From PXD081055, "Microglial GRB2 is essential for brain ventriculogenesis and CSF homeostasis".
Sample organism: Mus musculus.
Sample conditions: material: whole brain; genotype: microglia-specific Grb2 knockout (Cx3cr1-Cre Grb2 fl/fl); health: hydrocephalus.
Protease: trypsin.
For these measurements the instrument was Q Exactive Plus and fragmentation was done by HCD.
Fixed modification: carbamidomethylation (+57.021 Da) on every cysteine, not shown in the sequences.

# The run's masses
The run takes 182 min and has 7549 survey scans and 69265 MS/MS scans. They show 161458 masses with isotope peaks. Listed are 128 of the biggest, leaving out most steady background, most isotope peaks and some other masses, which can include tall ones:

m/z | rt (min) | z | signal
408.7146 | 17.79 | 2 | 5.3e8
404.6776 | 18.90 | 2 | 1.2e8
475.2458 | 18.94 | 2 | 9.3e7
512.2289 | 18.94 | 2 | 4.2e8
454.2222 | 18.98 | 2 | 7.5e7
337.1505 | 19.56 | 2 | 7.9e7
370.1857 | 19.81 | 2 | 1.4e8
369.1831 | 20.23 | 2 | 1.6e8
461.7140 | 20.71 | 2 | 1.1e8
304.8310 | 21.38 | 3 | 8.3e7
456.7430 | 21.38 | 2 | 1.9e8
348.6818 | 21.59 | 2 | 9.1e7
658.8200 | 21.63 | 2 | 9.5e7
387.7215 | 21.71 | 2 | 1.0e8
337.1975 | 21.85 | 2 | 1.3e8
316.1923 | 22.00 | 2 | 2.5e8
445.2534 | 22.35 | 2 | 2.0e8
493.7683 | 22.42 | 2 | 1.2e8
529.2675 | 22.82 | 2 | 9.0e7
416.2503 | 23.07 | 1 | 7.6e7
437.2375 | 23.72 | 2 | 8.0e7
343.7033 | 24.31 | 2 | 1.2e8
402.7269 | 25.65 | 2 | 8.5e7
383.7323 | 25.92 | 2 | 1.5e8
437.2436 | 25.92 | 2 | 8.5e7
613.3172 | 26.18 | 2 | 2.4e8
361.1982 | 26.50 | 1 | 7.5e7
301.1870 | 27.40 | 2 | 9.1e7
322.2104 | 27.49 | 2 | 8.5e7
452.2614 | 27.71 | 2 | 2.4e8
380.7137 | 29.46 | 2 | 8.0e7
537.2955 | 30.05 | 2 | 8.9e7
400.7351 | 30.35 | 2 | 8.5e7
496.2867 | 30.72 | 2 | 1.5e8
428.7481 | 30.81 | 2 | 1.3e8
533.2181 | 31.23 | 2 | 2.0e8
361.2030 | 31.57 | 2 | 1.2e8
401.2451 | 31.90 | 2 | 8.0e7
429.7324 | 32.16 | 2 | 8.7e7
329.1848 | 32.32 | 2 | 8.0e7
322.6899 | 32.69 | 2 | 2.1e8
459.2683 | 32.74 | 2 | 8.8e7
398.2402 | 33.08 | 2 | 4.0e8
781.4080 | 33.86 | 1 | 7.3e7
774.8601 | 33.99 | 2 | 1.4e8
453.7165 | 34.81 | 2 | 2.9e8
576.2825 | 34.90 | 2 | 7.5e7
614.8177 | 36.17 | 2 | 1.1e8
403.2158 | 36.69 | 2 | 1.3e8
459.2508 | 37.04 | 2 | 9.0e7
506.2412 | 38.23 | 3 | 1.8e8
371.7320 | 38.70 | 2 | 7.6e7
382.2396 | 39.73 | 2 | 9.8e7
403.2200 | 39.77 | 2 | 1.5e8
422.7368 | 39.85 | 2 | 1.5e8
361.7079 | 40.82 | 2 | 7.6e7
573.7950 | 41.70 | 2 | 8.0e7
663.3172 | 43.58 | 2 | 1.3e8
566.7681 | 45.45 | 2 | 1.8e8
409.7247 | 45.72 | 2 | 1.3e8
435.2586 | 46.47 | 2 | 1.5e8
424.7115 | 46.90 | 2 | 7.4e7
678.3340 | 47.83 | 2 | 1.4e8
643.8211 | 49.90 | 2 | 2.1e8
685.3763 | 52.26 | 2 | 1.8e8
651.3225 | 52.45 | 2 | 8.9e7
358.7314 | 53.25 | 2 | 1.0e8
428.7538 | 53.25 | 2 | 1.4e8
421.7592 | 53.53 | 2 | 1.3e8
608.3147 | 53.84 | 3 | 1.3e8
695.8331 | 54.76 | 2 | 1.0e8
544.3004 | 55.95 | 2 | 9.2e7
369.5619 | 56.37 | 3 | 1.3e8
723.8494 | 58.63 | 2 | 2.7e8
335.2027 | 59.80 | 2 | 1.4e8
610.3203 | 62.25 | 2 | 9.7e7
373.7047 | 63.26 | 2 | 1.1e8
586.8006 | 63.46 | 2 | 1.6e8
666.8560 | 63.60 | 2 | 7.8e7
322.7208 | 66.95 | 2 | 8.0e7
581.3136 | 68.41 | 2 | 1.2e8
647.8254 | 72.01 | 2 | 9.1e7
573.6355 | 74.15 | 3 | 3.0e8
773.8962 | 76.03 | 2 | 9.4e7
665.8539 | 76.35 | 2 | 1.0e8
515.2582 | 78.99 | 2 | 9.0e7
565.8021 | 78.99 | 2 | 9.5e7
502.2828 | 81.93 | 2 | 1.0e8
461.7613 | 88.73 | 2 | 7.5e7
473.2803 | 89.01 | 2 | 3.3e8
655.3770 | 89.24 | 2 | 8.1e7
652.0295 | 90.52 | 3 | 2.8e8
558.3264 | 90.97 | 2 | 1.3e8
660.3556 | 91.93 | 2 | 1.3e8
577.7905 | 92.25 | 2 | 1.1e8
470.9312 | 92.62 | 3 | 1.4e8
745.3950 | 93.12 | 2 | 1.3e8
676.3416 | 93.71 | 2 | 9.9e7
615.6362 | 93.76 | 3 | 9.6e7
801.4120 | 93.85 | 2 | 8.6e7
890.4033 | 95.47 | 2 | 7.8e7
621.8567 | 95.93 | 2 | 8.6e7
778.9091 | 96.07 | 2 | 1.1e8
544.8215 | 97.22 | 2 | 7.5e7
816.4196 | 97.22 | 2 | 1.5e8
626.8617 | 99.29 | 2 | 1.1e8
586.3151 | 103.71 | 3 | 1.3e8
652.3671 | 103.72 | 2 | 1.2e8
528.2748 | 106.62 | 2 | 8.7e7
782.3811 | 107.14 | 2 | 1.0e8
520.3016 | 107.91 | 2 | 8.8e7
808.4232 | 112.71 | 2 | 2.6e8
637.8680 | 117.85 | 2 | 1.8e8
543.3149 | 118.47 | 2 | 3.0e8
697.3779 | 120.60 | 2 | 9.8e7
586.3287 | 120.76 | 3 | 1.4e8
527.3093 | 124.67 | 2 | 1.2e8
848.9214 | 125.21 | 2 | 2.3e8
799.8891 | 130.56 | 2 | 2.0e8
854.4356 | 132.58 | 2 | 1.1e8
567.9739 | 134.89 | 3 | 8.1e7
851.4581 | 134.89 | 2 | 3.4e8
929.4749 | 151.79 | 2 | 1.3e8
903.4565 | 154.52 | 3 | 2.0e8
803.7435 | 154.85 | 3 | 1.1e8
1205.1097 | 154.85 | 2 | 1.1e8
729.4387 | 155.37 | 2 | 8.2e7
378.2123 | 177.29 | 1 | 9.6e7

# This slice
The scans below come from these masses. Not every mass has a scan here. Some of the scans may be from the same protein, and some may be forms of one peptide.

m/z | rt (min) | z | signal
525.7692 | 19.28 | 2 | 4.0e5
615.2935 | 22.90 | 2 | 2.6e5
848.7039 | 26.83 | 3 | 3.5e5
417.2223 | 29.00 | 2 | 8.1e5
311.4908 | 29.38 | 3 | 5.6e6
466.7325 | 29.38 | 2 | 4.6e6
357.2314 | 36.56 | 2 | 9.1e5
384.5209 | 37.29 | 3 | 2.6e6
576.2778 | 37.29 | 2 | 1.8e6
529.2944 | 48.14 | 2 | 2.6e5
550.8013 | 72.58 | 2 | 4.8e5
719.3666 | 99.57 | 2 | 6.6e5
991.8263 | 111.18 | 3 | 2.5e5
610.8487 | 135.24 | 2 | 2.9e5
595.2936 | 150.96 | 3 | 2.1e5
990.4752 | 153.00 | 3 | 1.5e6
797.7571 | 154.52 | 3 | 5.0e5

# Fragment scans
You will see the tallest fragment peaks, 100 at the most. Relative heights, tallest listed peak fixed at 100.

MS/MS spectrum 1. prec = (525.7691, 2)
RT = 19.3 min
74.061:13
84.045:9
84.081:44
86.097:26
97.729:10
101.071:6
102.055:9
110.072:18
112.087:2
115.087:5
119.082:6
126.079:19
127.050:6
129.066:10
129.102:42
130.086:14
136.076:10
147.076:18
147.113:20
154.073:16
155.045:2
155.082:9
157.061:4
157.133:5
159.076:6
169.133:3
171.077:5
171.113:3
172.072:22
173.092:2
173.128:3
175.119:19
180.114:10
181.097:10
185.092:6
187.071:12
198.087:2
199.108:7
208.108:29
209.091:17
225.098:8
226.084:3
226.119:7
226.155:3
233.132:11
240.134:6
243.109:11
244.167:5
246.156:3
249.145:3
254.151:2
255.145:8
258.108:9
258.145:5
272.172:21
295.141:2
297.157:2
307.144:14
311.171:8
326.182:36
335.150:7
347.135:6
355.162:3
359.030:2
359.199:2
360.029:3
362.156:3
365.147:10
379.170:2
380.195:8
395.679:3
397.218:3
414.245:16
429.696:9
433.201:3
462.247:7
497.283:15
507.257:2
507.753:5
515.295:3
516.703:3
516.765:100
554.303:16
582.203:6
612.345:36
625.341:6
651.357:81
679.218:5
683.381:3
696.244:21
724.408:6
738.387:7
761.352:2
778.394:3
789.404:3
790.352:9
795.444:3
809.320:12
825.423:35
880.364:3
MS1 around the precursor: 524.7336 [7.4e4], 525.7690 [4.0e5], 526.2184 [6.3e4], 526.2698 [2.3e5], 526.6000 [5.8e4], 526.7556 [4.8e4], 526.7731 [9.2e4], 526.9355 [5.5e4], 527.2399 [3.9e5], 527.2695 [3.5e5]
ID: QPSSPGPQPR
Match confidence: 99%
Other candidates: nothing close
What each peak is:
84.045: imm Q-NH3
101.071: a1+
112.087: imm R-NH3
175.119: y1+
208.108: b2-H2O+
209.091: b2-NH3+
226.119: b2+
255.145: y2-NH3+
272.172: y2+
295.141: b3-H2O+
326.182: y6++
380.195: internal-PGPQ
497.283: y4+
516.765: prec-H2O++
554.303: y5+
651.357: y6+
738.387: y7+
761.352: b8-H2O+
825.423: y8+

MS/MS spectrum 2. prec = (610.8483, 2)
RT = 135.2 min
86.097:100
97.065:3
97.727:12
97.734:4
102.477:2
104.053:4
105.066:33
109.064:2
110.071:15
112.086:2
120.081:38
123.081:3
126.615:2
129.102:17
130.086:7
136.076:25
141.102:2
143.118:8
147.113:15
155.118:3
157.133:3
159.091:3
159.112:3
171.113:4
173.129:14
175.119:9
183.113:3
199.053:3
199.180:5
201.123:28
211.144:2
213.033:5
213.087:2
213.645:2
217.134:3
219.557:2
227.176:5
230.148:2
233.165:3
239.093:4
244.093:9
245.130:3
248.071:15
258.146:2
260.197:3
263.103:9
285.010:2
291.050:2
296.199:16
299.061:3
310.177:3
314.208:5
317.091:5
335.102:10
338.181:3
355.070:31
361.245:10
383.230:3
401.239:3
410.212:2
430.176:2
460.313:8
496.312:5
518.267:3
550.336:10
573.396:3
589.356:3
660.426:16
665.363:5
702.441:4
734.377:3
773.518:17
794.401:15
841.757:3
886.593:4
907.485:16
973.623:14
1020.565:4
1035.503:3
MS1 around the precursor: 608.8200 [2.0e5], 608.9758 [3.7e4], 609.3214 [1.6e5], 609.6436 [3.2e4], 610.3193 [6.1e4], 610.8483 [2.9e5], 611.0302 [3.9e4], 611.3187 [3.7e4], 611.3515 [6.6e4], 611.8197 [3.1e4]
ID: SCSLLSLVTIK
Match confidence: 99%
Other candidates: nothing close
What each peak is:
86.097: imm L/I
129.102: y1-H2O+
130.086: y1-NH3+
147.113: y1+
248.071: b2+
260.197: y2+
296.199: internal-SLL-H2O
314.208: internal-SLL
317.091: b3-H2O+
335.102: b3+
361.245: y3+
401.239: internal-SLLS
430.176: b4-H2O+
460.313: y4+
573.396: y5+
660.426: y6+
773.518: y7+
886.593: y8+
973.623: y9+

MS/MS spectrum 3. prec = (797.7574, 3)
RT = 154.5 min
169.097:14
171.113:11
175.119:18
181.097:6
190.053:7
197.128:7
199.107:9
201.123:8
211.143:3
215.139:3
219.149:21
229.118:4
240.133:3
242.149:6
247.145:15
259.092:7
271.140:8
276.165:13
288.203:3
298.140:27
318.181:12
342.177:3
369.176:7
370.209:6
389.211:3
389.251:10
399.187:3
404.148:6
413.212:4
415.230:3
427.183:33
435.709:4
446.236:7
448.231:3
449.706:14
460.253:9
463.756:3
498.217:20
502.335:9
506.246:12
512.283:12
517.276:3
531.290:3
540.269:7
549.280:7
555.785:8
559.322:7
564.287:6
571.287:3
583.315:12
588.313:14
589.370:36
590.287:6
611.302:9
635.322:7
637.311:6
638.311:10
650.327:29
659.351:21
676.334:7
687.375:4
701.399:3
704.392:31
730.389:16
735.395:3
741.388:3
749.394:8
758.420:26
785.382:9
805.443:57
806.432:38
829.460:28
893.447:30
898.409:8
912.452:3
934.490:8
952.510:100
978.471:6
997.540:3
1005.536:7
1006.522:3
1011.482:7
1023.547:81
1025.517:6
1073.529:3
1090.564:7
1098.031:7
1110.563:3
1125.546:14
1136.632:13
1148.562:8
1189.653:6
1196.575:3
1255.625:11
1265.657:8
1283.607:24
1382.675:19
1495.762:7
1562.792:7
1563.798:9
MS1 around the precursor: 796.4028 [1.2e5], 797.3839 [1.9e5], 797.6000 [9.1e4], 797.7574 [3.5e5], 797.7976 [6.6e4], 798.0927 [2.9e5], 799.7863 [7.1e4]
ID: FVAAQAAVAPAEELAFTDSLITR
Match confidence: 99%
Other candidates: nothing close
What each peak is:
169.097: internal-AP
171.113: internal-VA
175.119: y1+
197.128: internal-IT-H2O
201.123: internal-SL
215.139: internal-IT
219.149: a2+
240.133: internal-APA
242.149: internal-VAA
247.145: b2+
259.092: internal-EE
271.140: internal-AAQ
276.165: y2+
298.140: internal-PAE
318.181: b3+
342.177: internal-AAQA
369.176: internal-APAE
370.209: internal-VAAQ
389.251: y3+
427.183: internal-PAEE
502.335: y4+
512.283: y9++
517.276: b5+
540.269: internal-PAEEL
571.287: b6-NH3+
588.313: b6+
589.370: y5+
611.302: internal-PAEELA
659.351: b7+
687.375: y6-NH3+
704.392: y6+
741.388: b8-NH3+
758.420: b8+
805.443: y7+
829.460: b9+
934.490: y8-H2O+
952.510: y8+
997.540: b11+
1005.536: y9-H2O+
1006.522: y9-NH3+
1023.547: y9+
1136.632: y10+
1255.625: b13+
1562.792: y14+
1563.798: y14+ isotope

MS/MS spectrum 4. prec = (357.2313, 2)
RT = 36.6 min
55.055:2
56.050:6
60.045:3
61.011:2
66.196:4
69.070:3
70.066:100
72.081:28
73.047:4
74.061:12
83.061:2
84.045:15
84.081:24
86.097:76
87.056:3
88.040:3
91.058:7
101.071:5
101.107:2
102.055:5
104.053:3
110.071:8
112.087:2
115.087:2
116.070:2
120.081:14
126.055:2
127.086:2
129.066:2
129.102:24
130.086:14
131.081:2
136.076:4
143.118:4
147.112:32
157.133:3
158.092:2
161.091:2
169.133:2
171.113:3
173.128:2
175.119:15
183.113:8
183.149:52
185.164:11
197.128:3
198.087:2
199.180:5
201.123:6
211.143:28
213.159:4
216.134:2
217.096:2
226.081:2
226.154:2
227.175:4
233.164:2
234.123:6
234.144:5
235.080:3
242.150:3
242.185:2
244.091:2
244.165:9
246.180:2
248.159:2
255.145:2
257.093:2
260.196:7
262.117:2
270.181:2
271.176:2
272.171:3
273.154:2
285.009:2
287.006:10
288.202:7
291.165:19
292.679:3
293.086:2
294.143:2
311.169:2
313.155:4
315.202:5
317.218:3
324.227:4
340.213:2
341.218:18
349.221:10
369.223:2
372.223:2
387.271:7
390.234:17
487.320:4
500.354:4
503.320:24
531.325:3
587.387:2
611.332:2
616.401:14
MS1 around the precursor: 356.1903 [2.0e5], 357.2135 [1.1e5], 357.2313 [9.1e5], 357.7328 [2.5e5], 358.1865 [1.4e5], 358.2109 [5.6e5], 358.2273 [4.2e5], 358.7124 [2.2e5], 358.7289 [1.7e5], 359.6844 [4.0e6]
ID: PLIVGSK
Match confidence: 99%
Other candidates: nothing close
What each peak is:
60.045: imm S
70.066: imm P
72.081: imm V
84.081: imm K-NH3
86.097: imm L/I
101.107: imm K
129.102: y1-H2O+
130.086: y1-NH3+
147.112: y1+
183.149: a2+
185.164: internal-IV-CO
199.180: internal-LI-CO
211.143: b2+
213.159: internal-IV
216.134: y2-H2O+
227.175: internal-LI
234.144: y2+
270.181: internal-IVG
273.154: y3-H2O+
291.165: y3+
324.227: b3+
372.223: y4-H2O+
390.234: y4+
503.320: y5+
616.401: y6+

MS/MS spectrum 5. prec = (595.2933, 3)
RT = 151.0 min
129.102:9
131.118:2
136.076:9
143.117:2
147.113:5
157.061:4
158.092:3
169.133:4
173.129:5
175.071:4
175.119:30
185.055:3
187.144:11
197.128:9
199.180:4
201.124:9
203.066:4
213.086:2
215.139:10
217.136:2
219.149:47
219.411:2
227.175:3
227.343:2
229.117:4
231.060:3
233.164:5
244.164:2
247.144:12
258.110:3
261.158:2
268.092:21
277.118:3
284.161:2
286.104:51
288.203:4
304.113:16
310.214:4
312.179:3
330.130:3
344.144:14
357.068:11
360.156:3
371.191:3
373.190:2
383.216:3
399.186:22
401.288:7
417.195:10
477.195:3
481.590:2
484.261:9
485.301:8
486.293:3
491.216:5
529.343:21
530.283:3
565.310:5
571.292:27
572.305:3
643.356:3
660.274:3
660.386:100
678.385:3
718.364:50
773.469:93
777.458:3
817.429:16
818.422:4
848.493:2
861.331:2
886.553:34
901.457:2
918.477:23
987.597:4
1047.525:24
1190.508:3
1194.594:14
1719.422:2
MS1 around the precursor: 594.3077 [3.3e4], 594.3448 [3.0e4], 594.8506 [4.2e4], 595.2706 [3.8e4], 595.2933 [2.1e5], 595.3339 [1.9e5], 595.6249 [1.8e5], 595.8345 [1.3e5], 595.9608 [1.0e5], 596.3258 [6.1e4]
ID: FVDDLFETVFSTAHR
Match confidence: 99%
Other candidates: nothing close
What each peak is:
158.092: y1-NH3+
175.119: y1+
219.149: a2+
247.144: b2+
312.179: y2+
330.130: internal-VDD
344.144: internal-DDL
383.216: y3+
477.195: b4+
484.261: y4+
491.216: internal-DDLF
571.292: y5+
718.364: y6+
817.429: y7+
901.457: y8-NH3+
918.477: y8+
1047.525: y9+
1194.594: y10+

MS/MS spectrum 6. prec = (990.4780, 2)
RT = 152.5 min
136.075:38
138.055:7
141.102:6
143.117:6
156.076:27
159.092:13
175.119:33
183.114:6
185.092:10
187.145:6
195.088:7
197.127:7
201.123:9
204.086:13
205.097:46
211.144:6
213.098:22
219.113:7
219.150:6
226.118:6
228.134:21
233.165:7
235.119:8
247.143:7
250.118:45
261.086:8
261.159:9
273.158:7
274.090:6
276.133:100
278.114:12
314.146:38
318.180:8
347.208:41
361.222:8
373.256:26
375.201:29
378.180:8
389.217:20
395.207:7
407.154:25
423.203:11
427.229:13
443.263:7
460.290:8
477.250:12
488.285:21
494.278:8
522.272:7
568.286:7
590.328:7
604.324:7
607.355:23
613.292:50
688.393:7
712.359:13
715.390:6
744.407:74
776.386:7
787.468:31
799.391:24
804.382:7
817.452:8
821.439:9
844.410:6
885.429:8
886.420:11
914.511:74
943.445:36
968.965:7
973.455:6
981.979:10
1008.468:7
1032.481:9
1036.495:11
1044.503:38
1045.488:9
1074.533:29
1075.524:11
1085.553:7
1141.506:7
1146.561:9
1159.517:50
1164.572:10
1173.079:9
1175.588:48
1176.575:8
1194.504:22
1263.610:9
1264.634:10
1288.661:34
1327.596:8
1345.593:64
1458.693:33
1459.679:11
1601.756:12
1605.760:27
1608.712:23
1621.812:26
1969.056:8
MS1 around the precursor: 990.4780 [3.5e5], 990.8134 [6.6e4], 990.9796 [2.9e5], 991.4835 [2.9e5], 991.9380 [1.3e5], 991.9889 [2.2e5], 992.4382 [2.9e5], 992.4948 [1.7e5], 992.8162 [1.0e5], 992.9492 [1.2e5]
ID: FGAVFLWDTGSSVGEITGH
Match confidence: 99%
Other candidates: nothing close
What each peak is:
156.076: y1+
159.092: imm W
195.088: y2-H2O+
205.097: b2+
213.098: y2+
228.134: internal-GAV
276.133: b3+
314.146: y3+
318.180: internal-AVF
347.208: a4+
375.201: b4+
427.229: y4+
494.278: a5+
522.272: b5+
613.292: y6+
712.359: y7+
799.391: y8+
821.439: b7+
886.420: y9+
943.445: y10+
1044.503: y11+
1141.506: y12-H2O+
1159.517: y12+
1327.596: y13-H2O+
1345.593: y13+
1458.693: y14+
1605.760: y15+

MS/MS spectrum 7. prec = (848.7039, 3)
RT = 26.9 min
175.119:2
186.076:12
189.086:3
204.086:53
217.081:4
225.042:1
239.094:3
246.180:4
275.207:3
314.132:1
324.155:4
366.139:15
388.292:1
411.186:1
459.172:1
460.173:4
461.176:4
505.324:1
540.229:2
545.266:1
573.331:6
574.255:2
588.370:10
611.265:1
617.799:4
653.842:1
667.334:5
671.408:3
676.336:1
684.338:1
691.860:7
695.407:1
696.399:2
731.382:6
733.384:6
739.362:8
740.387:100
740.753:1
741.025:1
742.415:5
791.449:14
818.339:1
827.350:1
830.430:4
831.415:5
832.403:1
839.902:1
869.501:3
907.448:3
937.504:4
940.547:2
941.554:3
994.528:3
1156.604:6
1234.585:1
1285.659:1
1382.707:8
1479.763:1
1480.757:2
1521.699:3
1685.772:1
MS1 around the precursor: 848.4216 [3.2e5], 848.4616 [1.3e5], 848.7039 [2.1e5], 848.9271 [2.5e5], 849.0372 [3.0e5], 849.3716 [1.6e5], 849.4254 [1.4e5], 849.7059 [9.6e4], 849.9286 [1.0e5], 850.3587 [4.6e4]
ID: no reliable match
Part of the spectrum fits: SEPPESEAKPAPTEVK [z=2] - b2+ 217.081, y2+ 246.180, b4+ 411.186, b5+ 540.229, y9+ 940.547, y12+ 1285.659, y14+ 1479.763

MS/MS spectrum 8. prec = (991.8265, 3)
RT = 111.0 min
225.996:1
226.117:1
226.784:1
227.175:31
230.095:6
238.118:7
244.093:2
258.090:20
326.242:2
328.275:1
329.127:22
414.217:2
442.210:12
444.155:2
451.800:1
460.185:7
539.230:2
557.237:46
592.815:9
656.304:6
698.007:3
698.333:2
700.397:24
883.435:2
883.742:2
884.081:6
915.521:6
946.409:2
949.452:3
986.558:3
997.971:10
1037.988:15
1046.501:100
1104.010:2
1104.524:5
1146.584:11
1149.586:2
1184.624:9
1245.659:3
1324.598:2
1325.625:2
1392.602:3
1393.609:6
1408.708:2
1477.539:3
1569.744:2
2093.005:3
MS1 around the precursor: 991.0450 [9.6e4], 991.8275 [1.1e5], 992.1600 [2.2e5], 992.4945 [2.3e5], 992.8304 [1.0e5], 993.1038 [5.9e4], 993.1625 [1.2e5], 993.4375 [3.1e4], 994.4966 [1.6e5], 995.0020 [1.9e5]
ID: LLVPCALDPPNTNCYVCASKPEVTVR
Match confidence: 90%
Other candidates: nothing close
What each peak is:
227.175: b2+
230.095: internal-PC-CO
258.090: internal-PC
326.242: b3+
329.127: internal-PCA
442.210: internal-PCAL
460.185: internal-CALD
557.237: internal-PCALD
700.397: y6+
915.521: y8+
949.452: y16++
986.558: y9+
997.971: y17++
1037.988: y18-NH3++
1046.501: y18++
1104.010: y19++
1146.584: y10+
1245.659: y11+
1324.598: y23++
1408.708: y12+

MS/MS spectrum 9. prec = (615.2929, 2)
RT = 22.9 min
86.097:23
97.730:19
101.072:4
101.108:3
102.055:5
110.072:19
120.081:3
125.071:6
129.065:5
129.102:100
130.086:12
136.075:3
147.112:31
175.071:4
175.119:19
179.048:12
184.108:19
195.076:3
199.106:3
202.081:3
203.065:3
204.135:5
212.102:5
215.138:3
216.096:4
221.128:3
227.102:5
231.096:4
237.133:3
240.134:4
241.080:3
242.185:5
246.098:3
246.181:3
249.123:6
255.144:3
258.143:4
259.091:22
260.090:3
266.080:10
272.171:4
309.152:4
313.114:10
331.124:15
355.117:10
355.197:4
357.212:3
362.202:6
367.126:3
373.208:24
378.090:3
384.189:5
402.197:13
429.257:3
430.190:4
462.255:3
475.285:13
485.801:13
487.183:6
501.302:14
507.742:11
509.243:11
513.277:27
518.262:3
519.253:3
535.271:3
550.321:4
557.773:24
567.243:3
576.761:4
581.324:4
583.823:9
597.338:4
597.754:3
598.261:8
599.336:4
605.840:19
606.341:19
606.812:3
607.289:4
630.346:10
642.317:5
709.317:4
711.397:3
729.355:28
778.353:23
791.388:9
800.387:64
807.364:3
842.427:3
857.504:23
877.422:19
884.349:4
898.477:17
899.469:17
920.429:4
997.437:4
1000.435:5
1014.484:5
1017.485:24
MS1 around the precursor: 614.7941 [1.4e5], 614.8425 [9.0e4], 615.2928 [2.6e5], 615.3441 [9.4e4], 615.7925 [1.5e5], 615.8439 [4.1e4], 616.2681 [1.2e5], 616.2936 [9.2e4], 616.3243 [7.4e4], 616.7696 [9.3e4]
ID: AGSDVASEGPSPR
Match confidence: 99%
Other candidates: nothing close
What each peak is:
101.072: a2+
102.055: imm E
129.065: b2+
175.119: y1+
216.096: b3+
240.134: internal-VAS-H2O
255.144: y2-NH3+
258.143: internal-VAS
272.171: y2+
313.114: b4-H2O+
331.124: b4+
402.197: a5+
430.190: b5+
507.742: y10++
513.277: y5+
642.317: y6+
729.355: y7+
800.387: y8+
899.469: y9+
1014.484: y10+
Another precursor seems to contribute: EEIKVEKPEK [z=2] - y1+ 147.112, b2+ 259.091, y3+ 373.208, y4+ 501.302, b5+ 599.336, y5+ 630.346, y7+ 857.504

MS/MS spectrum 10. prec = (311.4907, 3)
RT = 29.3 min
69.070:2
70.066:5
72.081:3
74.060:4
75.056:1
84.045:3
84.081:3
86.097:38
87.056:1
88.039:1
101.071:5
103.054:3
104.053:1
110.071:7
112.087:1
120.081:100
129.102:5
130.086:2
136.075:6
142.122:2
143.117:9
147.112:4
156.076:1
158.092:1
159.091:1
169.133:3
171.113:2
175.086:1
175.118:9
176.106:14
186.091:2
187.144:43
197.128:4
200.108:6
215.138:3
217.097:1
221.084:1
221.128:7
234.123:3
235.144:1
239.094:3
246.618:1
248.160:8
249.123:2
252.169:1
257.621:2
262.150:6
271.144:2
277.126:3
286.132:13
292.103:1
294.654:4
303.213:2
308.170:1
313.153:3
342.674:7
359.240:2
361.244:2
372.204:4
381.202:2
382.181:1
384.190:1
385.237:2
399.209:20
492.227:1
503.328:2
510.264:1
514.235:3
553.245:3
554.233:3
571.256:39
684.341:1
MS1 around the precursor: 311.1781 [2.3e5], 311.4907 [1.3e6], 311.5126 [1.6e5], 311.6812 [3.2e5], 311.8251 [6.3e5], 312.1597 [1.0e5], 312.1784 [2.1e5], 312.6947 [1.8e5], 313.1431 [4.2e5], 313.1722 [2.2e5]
ID: FTIGDHSR
Match confidence: 99%
Other candidates: nothing close
What each peak is:
74.060: imm T
86.097: imm L/I
88.039: imm D
110.071: imm H
112.087: imm R-NH3
120.081: imm F
143.117: internal-IG-CO
158.092: y1-NH3+
171.113: internal-IG
175.118: y1+
187.144: internal-TI-CO
197.128: internal-TI-H2O
200.108: y3++
215.138: internal-TI
221.128: a2+
249.123: b2+
257.621: y4++
262.150: y2+
277.126: y5-H2O++
286.132: y5++
342.674: y6++
381.202: y3-H2O+
382.181: y3-NH3+
384.190: y7-H2O++
399.209: y3+
514.235: y4+
553.245: y5-H2O+
554.233: y5-NH3+
571.256: y5+
684.341: y6+

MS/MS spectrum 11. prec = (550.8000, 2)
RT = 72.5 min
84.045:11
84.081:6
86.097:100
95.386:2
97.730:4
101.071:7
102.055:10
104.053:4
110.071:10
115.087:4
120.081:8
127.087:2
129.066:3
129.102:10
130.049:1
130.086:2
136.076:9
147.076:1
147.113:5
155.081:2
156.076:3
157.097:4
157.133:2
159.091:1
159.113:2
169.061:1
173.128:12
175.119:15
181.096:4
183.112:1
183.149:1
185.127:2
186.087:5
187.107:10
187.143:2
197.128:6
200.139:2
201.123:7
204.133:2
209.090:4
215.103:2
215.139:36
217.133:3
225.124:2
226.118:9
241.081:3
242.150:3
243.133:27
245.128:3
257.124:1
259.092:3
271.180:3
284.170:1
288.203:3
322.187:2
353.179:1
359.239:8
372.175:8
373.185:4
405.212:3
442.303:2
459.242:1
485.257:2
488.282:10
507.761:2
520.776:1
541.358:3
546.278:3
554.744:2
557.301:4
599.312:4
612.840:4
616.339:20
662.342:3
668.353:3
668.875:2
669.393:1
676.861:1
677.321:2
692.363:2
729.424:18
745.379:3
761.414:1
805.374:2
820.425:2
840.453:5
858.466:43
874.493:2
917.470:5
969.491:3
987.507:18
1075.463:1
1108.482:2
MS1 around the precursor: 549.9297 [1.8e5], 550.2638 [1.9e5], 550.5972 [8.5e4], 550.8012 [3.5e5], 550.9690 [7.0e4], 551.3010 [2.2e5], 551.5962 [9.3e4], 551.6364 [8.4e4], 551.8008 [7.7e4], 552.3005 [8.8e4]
ID: IEELQEALR
Match confidence: 99%
Other candidates: nothing close
What each peak is:
84.045: imm E-H2O
86.097: imm L/I
101.071: imm Q
102.055: imm E
157.133: internal-AL-CO
175.119: y1+
185.127: internal-AL
215.139: a2+
225.124: b2-H2O+
241.081: internal-EE-H2O
242.150: internal-LQ
243.133: b2+
259.092: internal-EE
288.203: y2+
359.239: y3+
372.175: b3+
485.257: b4+
488.282: y4+
599.312: y5-NH3+
616.339: y5+
729.424: y6+
840.453: y7-H2O+
858.466: y7+
969.491: y8-H2O+
987.507: y8+
Another precursor seems to contribute: EPITVSSEQMSHFR [z=3] - y2+ 322.187, y3+ 459.242, y4+ 546.278, y5+ 677.321, y6+ 805.374, y9+ 1108.482

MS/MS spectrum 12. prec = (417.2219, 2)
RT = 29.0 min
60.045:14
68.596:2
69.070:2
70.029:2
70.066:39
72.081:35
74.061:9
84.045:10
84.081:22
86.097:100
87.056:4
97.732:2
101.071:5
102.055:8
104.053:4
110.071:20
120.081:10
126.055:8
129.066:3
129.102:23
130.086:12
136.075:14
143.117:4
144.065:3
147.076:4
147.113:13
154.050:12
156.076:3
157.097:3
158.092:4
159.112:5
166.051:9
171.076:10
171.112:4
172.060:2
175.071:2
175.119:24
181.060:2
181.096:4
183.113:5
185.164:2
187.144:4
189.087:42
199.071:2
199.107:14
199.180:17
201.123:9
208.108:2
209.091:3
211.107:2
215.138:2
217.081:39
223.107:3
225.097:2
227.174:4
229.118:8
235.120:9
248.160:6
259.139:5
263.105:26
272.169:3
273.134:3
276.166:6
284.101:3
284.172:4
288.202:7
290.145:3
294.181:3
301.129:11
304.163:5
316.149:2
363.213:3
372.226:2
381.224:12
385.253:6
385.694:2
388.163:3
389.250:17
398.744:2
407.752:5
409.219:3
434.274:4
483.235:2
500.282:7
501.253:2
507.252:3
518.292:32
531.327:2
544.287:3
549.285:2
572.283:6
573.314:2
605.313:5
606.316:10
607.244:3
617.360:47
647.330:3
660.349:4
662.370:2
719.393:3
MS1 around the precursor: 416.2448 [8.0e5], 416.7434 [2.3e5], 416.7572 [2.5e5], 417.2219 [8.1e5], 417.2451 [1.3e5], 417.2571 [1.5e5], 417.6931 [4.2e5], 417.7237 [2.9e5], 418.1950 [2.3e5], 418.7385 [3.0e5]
ID: SEVELTR
Match confidence: 99%
Other candidates: nothing close
What each peak is:
60.045: a1+
72.081: imm V
74.061: imm T
84.045: imm E-H2O
86.097: imm L/I
102.055: imm E
158.092: y1-NH3+
175.119: y1+
187.144: internal-LT-CO
189.087: a2+
199.071: b2-H2O+
201.123: internal-EV-CO
211.107: internal-EV-H2O
215.138: internal-LT
217.081: b2+
229.118: internal-EV
259.139: y2-NH3+
276.166: y2+
316.149: b3+
372.226: y3-NH3+
389.250: y3+
500.282: y4-H2O+
518.292: y4+
617.360: y5+

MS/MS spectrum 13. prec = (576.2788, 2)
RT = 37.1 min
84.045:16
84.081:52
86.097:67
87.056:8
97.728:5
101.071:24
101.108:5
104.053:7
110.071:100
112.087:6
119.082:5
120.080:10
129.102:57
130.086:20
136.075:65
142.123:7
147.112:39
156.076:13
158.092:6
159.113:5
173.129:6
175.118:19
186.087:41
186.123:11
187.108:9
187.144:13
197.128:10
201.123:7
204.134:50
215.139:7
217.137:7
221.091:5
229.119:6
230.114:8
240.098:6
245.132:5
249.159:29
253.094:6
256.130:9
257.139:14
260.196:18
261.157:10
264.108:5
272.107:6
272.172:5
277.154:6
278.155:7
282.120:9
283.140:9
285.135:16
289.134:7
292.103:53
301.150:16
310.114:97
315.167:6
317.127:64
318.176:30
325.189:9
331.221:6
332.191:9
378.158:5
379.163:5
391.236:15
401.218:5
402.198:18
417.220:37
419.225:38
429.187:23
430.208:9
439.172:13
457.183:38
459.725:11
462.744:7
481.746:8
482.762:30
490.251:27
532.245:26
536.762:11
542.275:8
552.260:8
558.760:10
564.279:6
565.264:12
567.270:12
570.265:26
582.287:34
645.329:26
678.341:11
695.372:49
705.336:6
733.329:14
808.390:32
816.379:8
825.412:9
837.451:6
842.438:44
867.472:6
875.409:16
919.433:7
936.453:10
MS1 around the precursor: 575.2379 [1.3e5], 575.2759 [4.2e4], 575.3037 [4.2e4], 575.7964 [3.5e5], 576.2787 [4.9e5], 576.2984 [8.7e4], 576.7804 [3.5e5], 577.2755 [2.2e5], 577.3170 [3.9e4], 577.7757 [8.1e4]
ID: GDHFLYTNGK
Match confidence: 99%
Other candidates: nothing close
What each peak is:
84.081: imm K-NH3
86.097: imm L/I
87.056: imm N
101.108: imm K
110.071: imm H
120.080: imm F
129.102: y1-H2O+
130.086: y1-NH3+
136.075: imm Y
147.112: y1+
186.123: y2-H2O+
187.108: y2-NH3+
204.134: y2+
249.159: internal-LY-CO
253.094: internal-DH
257.139: internal-HF-CO
261.157: internal-FL
277.154: internal-LY
282.120: a3+
285.135: internal-HF
292.103: b3-H2O+
301.150: y3-NH3+
310.114: b3+
318.176: y3+
379.163: internal-YTN
401.218: y4-H2O+
402.198: y4-NH3+
419.225: y4+
429.187: a4+
439.172: b4-H2O+
457.183: b4+
490.251: y8++
552.260: b5-H2O+
564.279: y5-H2O+
565.264: y5-NH3+
567.270: prec-H2O++
570.265: b5+
582.287: y5+
678.341: y6-NH3+
695.372: y6+
705.336: a6+
733.329: b6+
825.412: y7-NH3+
842.438: y7+

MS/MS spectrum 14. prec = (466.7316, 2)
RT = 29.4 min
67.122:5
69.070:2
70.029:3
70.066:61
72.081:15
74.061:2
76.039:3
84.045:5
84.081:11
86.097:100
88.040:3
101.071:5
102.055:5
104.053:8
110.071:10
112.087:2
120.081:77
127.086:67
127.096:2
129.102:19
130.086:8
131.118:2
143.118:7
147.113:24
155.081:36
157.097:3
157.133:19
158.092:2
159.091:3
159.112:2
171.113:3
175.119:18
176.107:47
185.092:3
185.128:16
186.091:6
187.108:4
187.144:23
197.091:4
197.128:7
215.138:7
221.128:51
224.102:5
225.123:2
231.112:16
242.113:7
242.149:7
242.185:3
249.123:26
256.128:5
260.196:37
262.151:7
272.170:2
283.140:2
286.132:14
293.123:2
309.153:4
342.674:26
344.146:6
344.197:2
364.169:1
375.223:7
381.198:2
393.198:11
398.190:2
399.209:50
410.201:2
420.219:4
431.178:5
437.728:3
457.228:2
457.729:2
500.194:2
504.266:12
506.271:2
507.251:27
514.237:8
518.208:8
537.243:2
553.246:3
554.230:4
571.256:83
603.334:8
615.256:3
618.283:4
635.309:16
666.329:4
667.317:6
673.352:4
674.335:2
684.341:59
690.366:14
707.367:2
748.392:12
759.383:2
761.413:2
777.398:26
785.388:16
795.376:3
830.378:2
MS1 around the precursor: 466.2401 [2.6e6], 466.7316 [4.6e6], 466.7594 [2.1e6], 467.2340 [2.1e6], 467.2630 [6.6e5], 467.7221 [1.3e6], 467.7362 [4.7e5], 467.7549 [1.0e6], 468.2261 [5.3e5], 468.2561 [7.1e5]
Same neutral mass as scan 10, in a different charge state and at about the same time. Shared peaks include scan 10's y1+, y2+, y3+, y4+, y5+, y5++, y6+ and y6++.
ID: FTIGDHSR
Match confidence: 99%
Other candidates: nothing close
What each peak is:
74.061: imm T
86.097: imm L/I
88.040: imm D
110.071: imm H
112.087: imm R-NH3
120.081: imm F
143.118: internal-IG-CO
158.092: y1-NH3+
171.113: internal-IG
175.119: y1+
187.144: internal-TI-CO
197.128: internal-TI-H2O
215.138: internal-TI
221.128: a2+
231.112: b2-H2O+
249.123: b2+
262.151: y2+
286.132: y5++
342.674: y6++
344.197: b3-H2O+
381.198: y3-H2O+
393.198: y7++
399.209: y3+
457.729: prec-H2O++
514.237: y4+
553.246: y5-H2O+
554.230: y5-NH3+
571.256: y5+
666.329: y6-H2O+
667.317: y6-NH3+
684.341: y6+
785.388: y7+
Another precursor seems to contribute: ALLQSSASR [z=2] - b2+ 185.128, y4+ 420.219, y5+ 507.251, y6+ 635.309, y7+ 748.392

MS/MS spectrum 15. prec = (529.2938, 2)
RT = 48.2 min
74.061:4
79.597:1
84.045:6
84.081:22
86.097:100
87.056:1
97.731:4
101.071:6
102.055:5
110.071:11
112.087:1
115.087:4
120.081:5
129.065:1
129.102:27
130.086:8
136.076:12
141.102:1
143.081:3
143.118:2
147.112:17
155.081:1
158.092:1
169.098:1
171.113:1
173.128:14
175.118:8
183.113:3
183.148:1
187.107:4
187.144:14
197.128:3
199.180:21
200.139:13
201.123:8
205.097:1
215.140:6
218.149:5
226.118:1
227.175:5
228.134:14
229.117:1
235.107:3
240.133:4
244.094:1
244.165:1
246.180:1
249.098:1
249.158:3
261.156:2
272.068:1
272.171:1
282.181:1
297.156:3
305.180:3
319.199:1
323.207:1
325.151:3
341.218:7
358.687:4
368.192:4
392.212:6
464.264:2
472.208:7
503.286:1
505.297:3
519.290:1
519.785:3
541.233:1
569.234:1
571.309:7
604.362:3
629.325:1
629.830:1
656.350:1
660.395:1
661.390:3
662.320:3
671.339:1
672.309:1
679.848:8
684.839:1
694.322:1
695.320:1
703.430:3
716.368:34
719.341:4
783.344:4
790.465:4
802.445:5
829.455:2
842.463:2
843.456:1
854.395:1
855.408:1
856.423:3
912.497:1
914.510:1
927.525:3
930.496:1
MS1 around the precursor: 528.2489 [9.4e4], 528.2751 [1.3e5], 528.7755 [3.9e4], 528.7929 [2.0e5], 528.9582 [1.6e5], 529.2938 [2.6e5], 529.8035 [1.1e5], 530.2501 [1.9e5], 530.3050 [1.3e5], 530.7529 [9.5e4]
ID: unassigned

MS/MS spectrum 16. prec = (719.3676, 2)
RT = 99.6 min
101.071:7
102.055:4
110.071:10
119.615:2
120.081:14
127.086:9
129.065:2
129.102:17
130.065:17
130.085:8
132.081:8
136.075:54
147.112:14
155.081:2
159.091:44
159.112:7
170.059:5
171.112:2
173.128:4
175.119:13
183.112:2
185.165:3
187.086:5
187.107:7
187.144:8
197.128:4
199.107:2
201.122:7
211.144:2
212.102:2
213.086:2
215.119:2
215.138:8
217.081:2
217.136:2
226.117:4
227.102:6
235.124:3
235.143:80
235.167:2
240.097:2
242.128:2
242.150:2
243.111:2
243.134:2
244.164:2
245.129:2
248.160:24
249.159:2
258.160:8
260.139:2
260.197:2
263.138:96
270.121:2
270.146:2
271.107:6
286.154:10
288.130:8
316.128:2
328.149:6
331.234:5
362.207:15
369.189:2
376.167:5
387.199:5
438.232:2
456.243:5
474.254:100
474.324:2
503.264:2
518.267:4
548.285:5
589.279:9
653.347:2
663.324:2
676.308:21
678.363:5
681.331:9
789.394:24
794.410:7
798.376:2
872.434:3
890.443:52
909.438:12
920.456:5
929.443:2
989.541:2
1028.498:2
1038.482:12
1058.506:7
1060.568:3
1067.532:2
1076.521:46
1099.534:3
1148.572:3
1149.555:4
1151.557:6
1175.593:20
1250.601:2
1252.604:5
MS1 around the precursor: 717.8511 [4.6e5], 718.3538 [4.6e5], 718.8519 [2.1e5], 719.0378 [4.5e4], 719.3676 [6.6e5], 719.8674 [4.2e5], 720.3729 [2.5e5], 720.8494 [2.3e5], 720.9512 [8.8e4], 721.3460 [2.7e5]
ID: VYVWTLSDPETK
Match confidence: 99%
Other candidates: nothing close
What each peak is:
102.055: imm E
129.102: y1-H2O+
130.085: y1-NH3+
136.075: imm Y
147.112: y1+
159.091: imm W
173.128: internal-LS-CO
183.112: internal-LS-H2O
187.144: internal-TL-CO
197.128: internal-TL-H2O
199.107: internal-PE-CO
201.122: internal-LS
213.086: internal-DP
215.138: internal-TL
227.102: internal-PE
235.143: a2+
245.129: b2-H2O+
248.160: y2+
258.160: internal-VW-CO
263.138: b2+
286.154: internal-VW
328.149: internal-PET
362.207: b3+
369.189: internal-VWT-H2O
387.199: internal-VWT
456.243: y4-H2O+
474.254: y4+
548.285: b4+
589.279: y5+
676.308: y6+
789.394: y7+
872.434: y8-H2O+
890.443: y8+
1058.506: y9-H2O+
1076.521: y9+
1175.593: y10+

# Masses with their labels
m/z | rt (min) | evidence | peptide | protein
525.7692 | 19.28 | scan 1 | QPSSPGPQPR | Snta1
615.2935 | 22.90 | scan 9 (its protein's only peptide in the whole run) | AGSDVASEGPSPR | Tmem229a (rests on one peptide)
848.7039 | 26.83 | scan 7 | unlabelled | -
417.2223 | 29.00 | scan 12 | SEVELTR | Gmpr2 (or a close relative)
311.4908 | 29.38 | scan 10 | FTIGDHSR | Wdr1
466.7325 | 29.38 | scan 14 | FTIGDHSR | Wdr1
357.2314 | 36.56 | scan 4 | PLIVGSK | Rabggta
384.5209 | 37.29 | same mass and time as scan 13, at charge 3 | GDHFLYTNGK | Wdr1
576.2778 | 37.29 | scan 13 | GDHFLYTNGK | Wdr1
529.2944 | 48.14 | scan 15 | unlabelled | -
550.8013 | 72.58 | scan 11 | IEELQEALR | Hook3
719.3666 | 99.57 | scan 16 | VYVWTLSDPETK | Wdr1
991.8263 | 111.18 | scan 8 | LLVPCALDPPNTNCYVCASKPEVTVR | Uba2
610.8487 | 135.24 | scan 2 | SCSLLSLVTIK | Lrsam1
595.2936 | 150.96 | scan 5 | FVDDLFETVFSTAHR | Plxna3
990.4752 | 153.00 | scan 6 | FGAVFLWDTGSSVGEITGH | Wdr1
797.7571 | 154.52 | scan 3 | FVAAQAAVAPAEELAFTDSLITR | Rabggta

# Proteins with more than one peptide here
- Scans 3 and 4: 2 peptides of Geranylgeranyl transferase type-2 subunit alpha (Rabggta, Q9JHK4). These scans cover residues 151-173 and 264-270 of its 567 residues.
- Scans 6, 10, 13, 14 and 16: 4 peptides of WD repeat-containing protein 1 (Wdr1, O88342). These scans cover residues 29-38, 127-145, 183-190 and 556-567 of its 606 residues.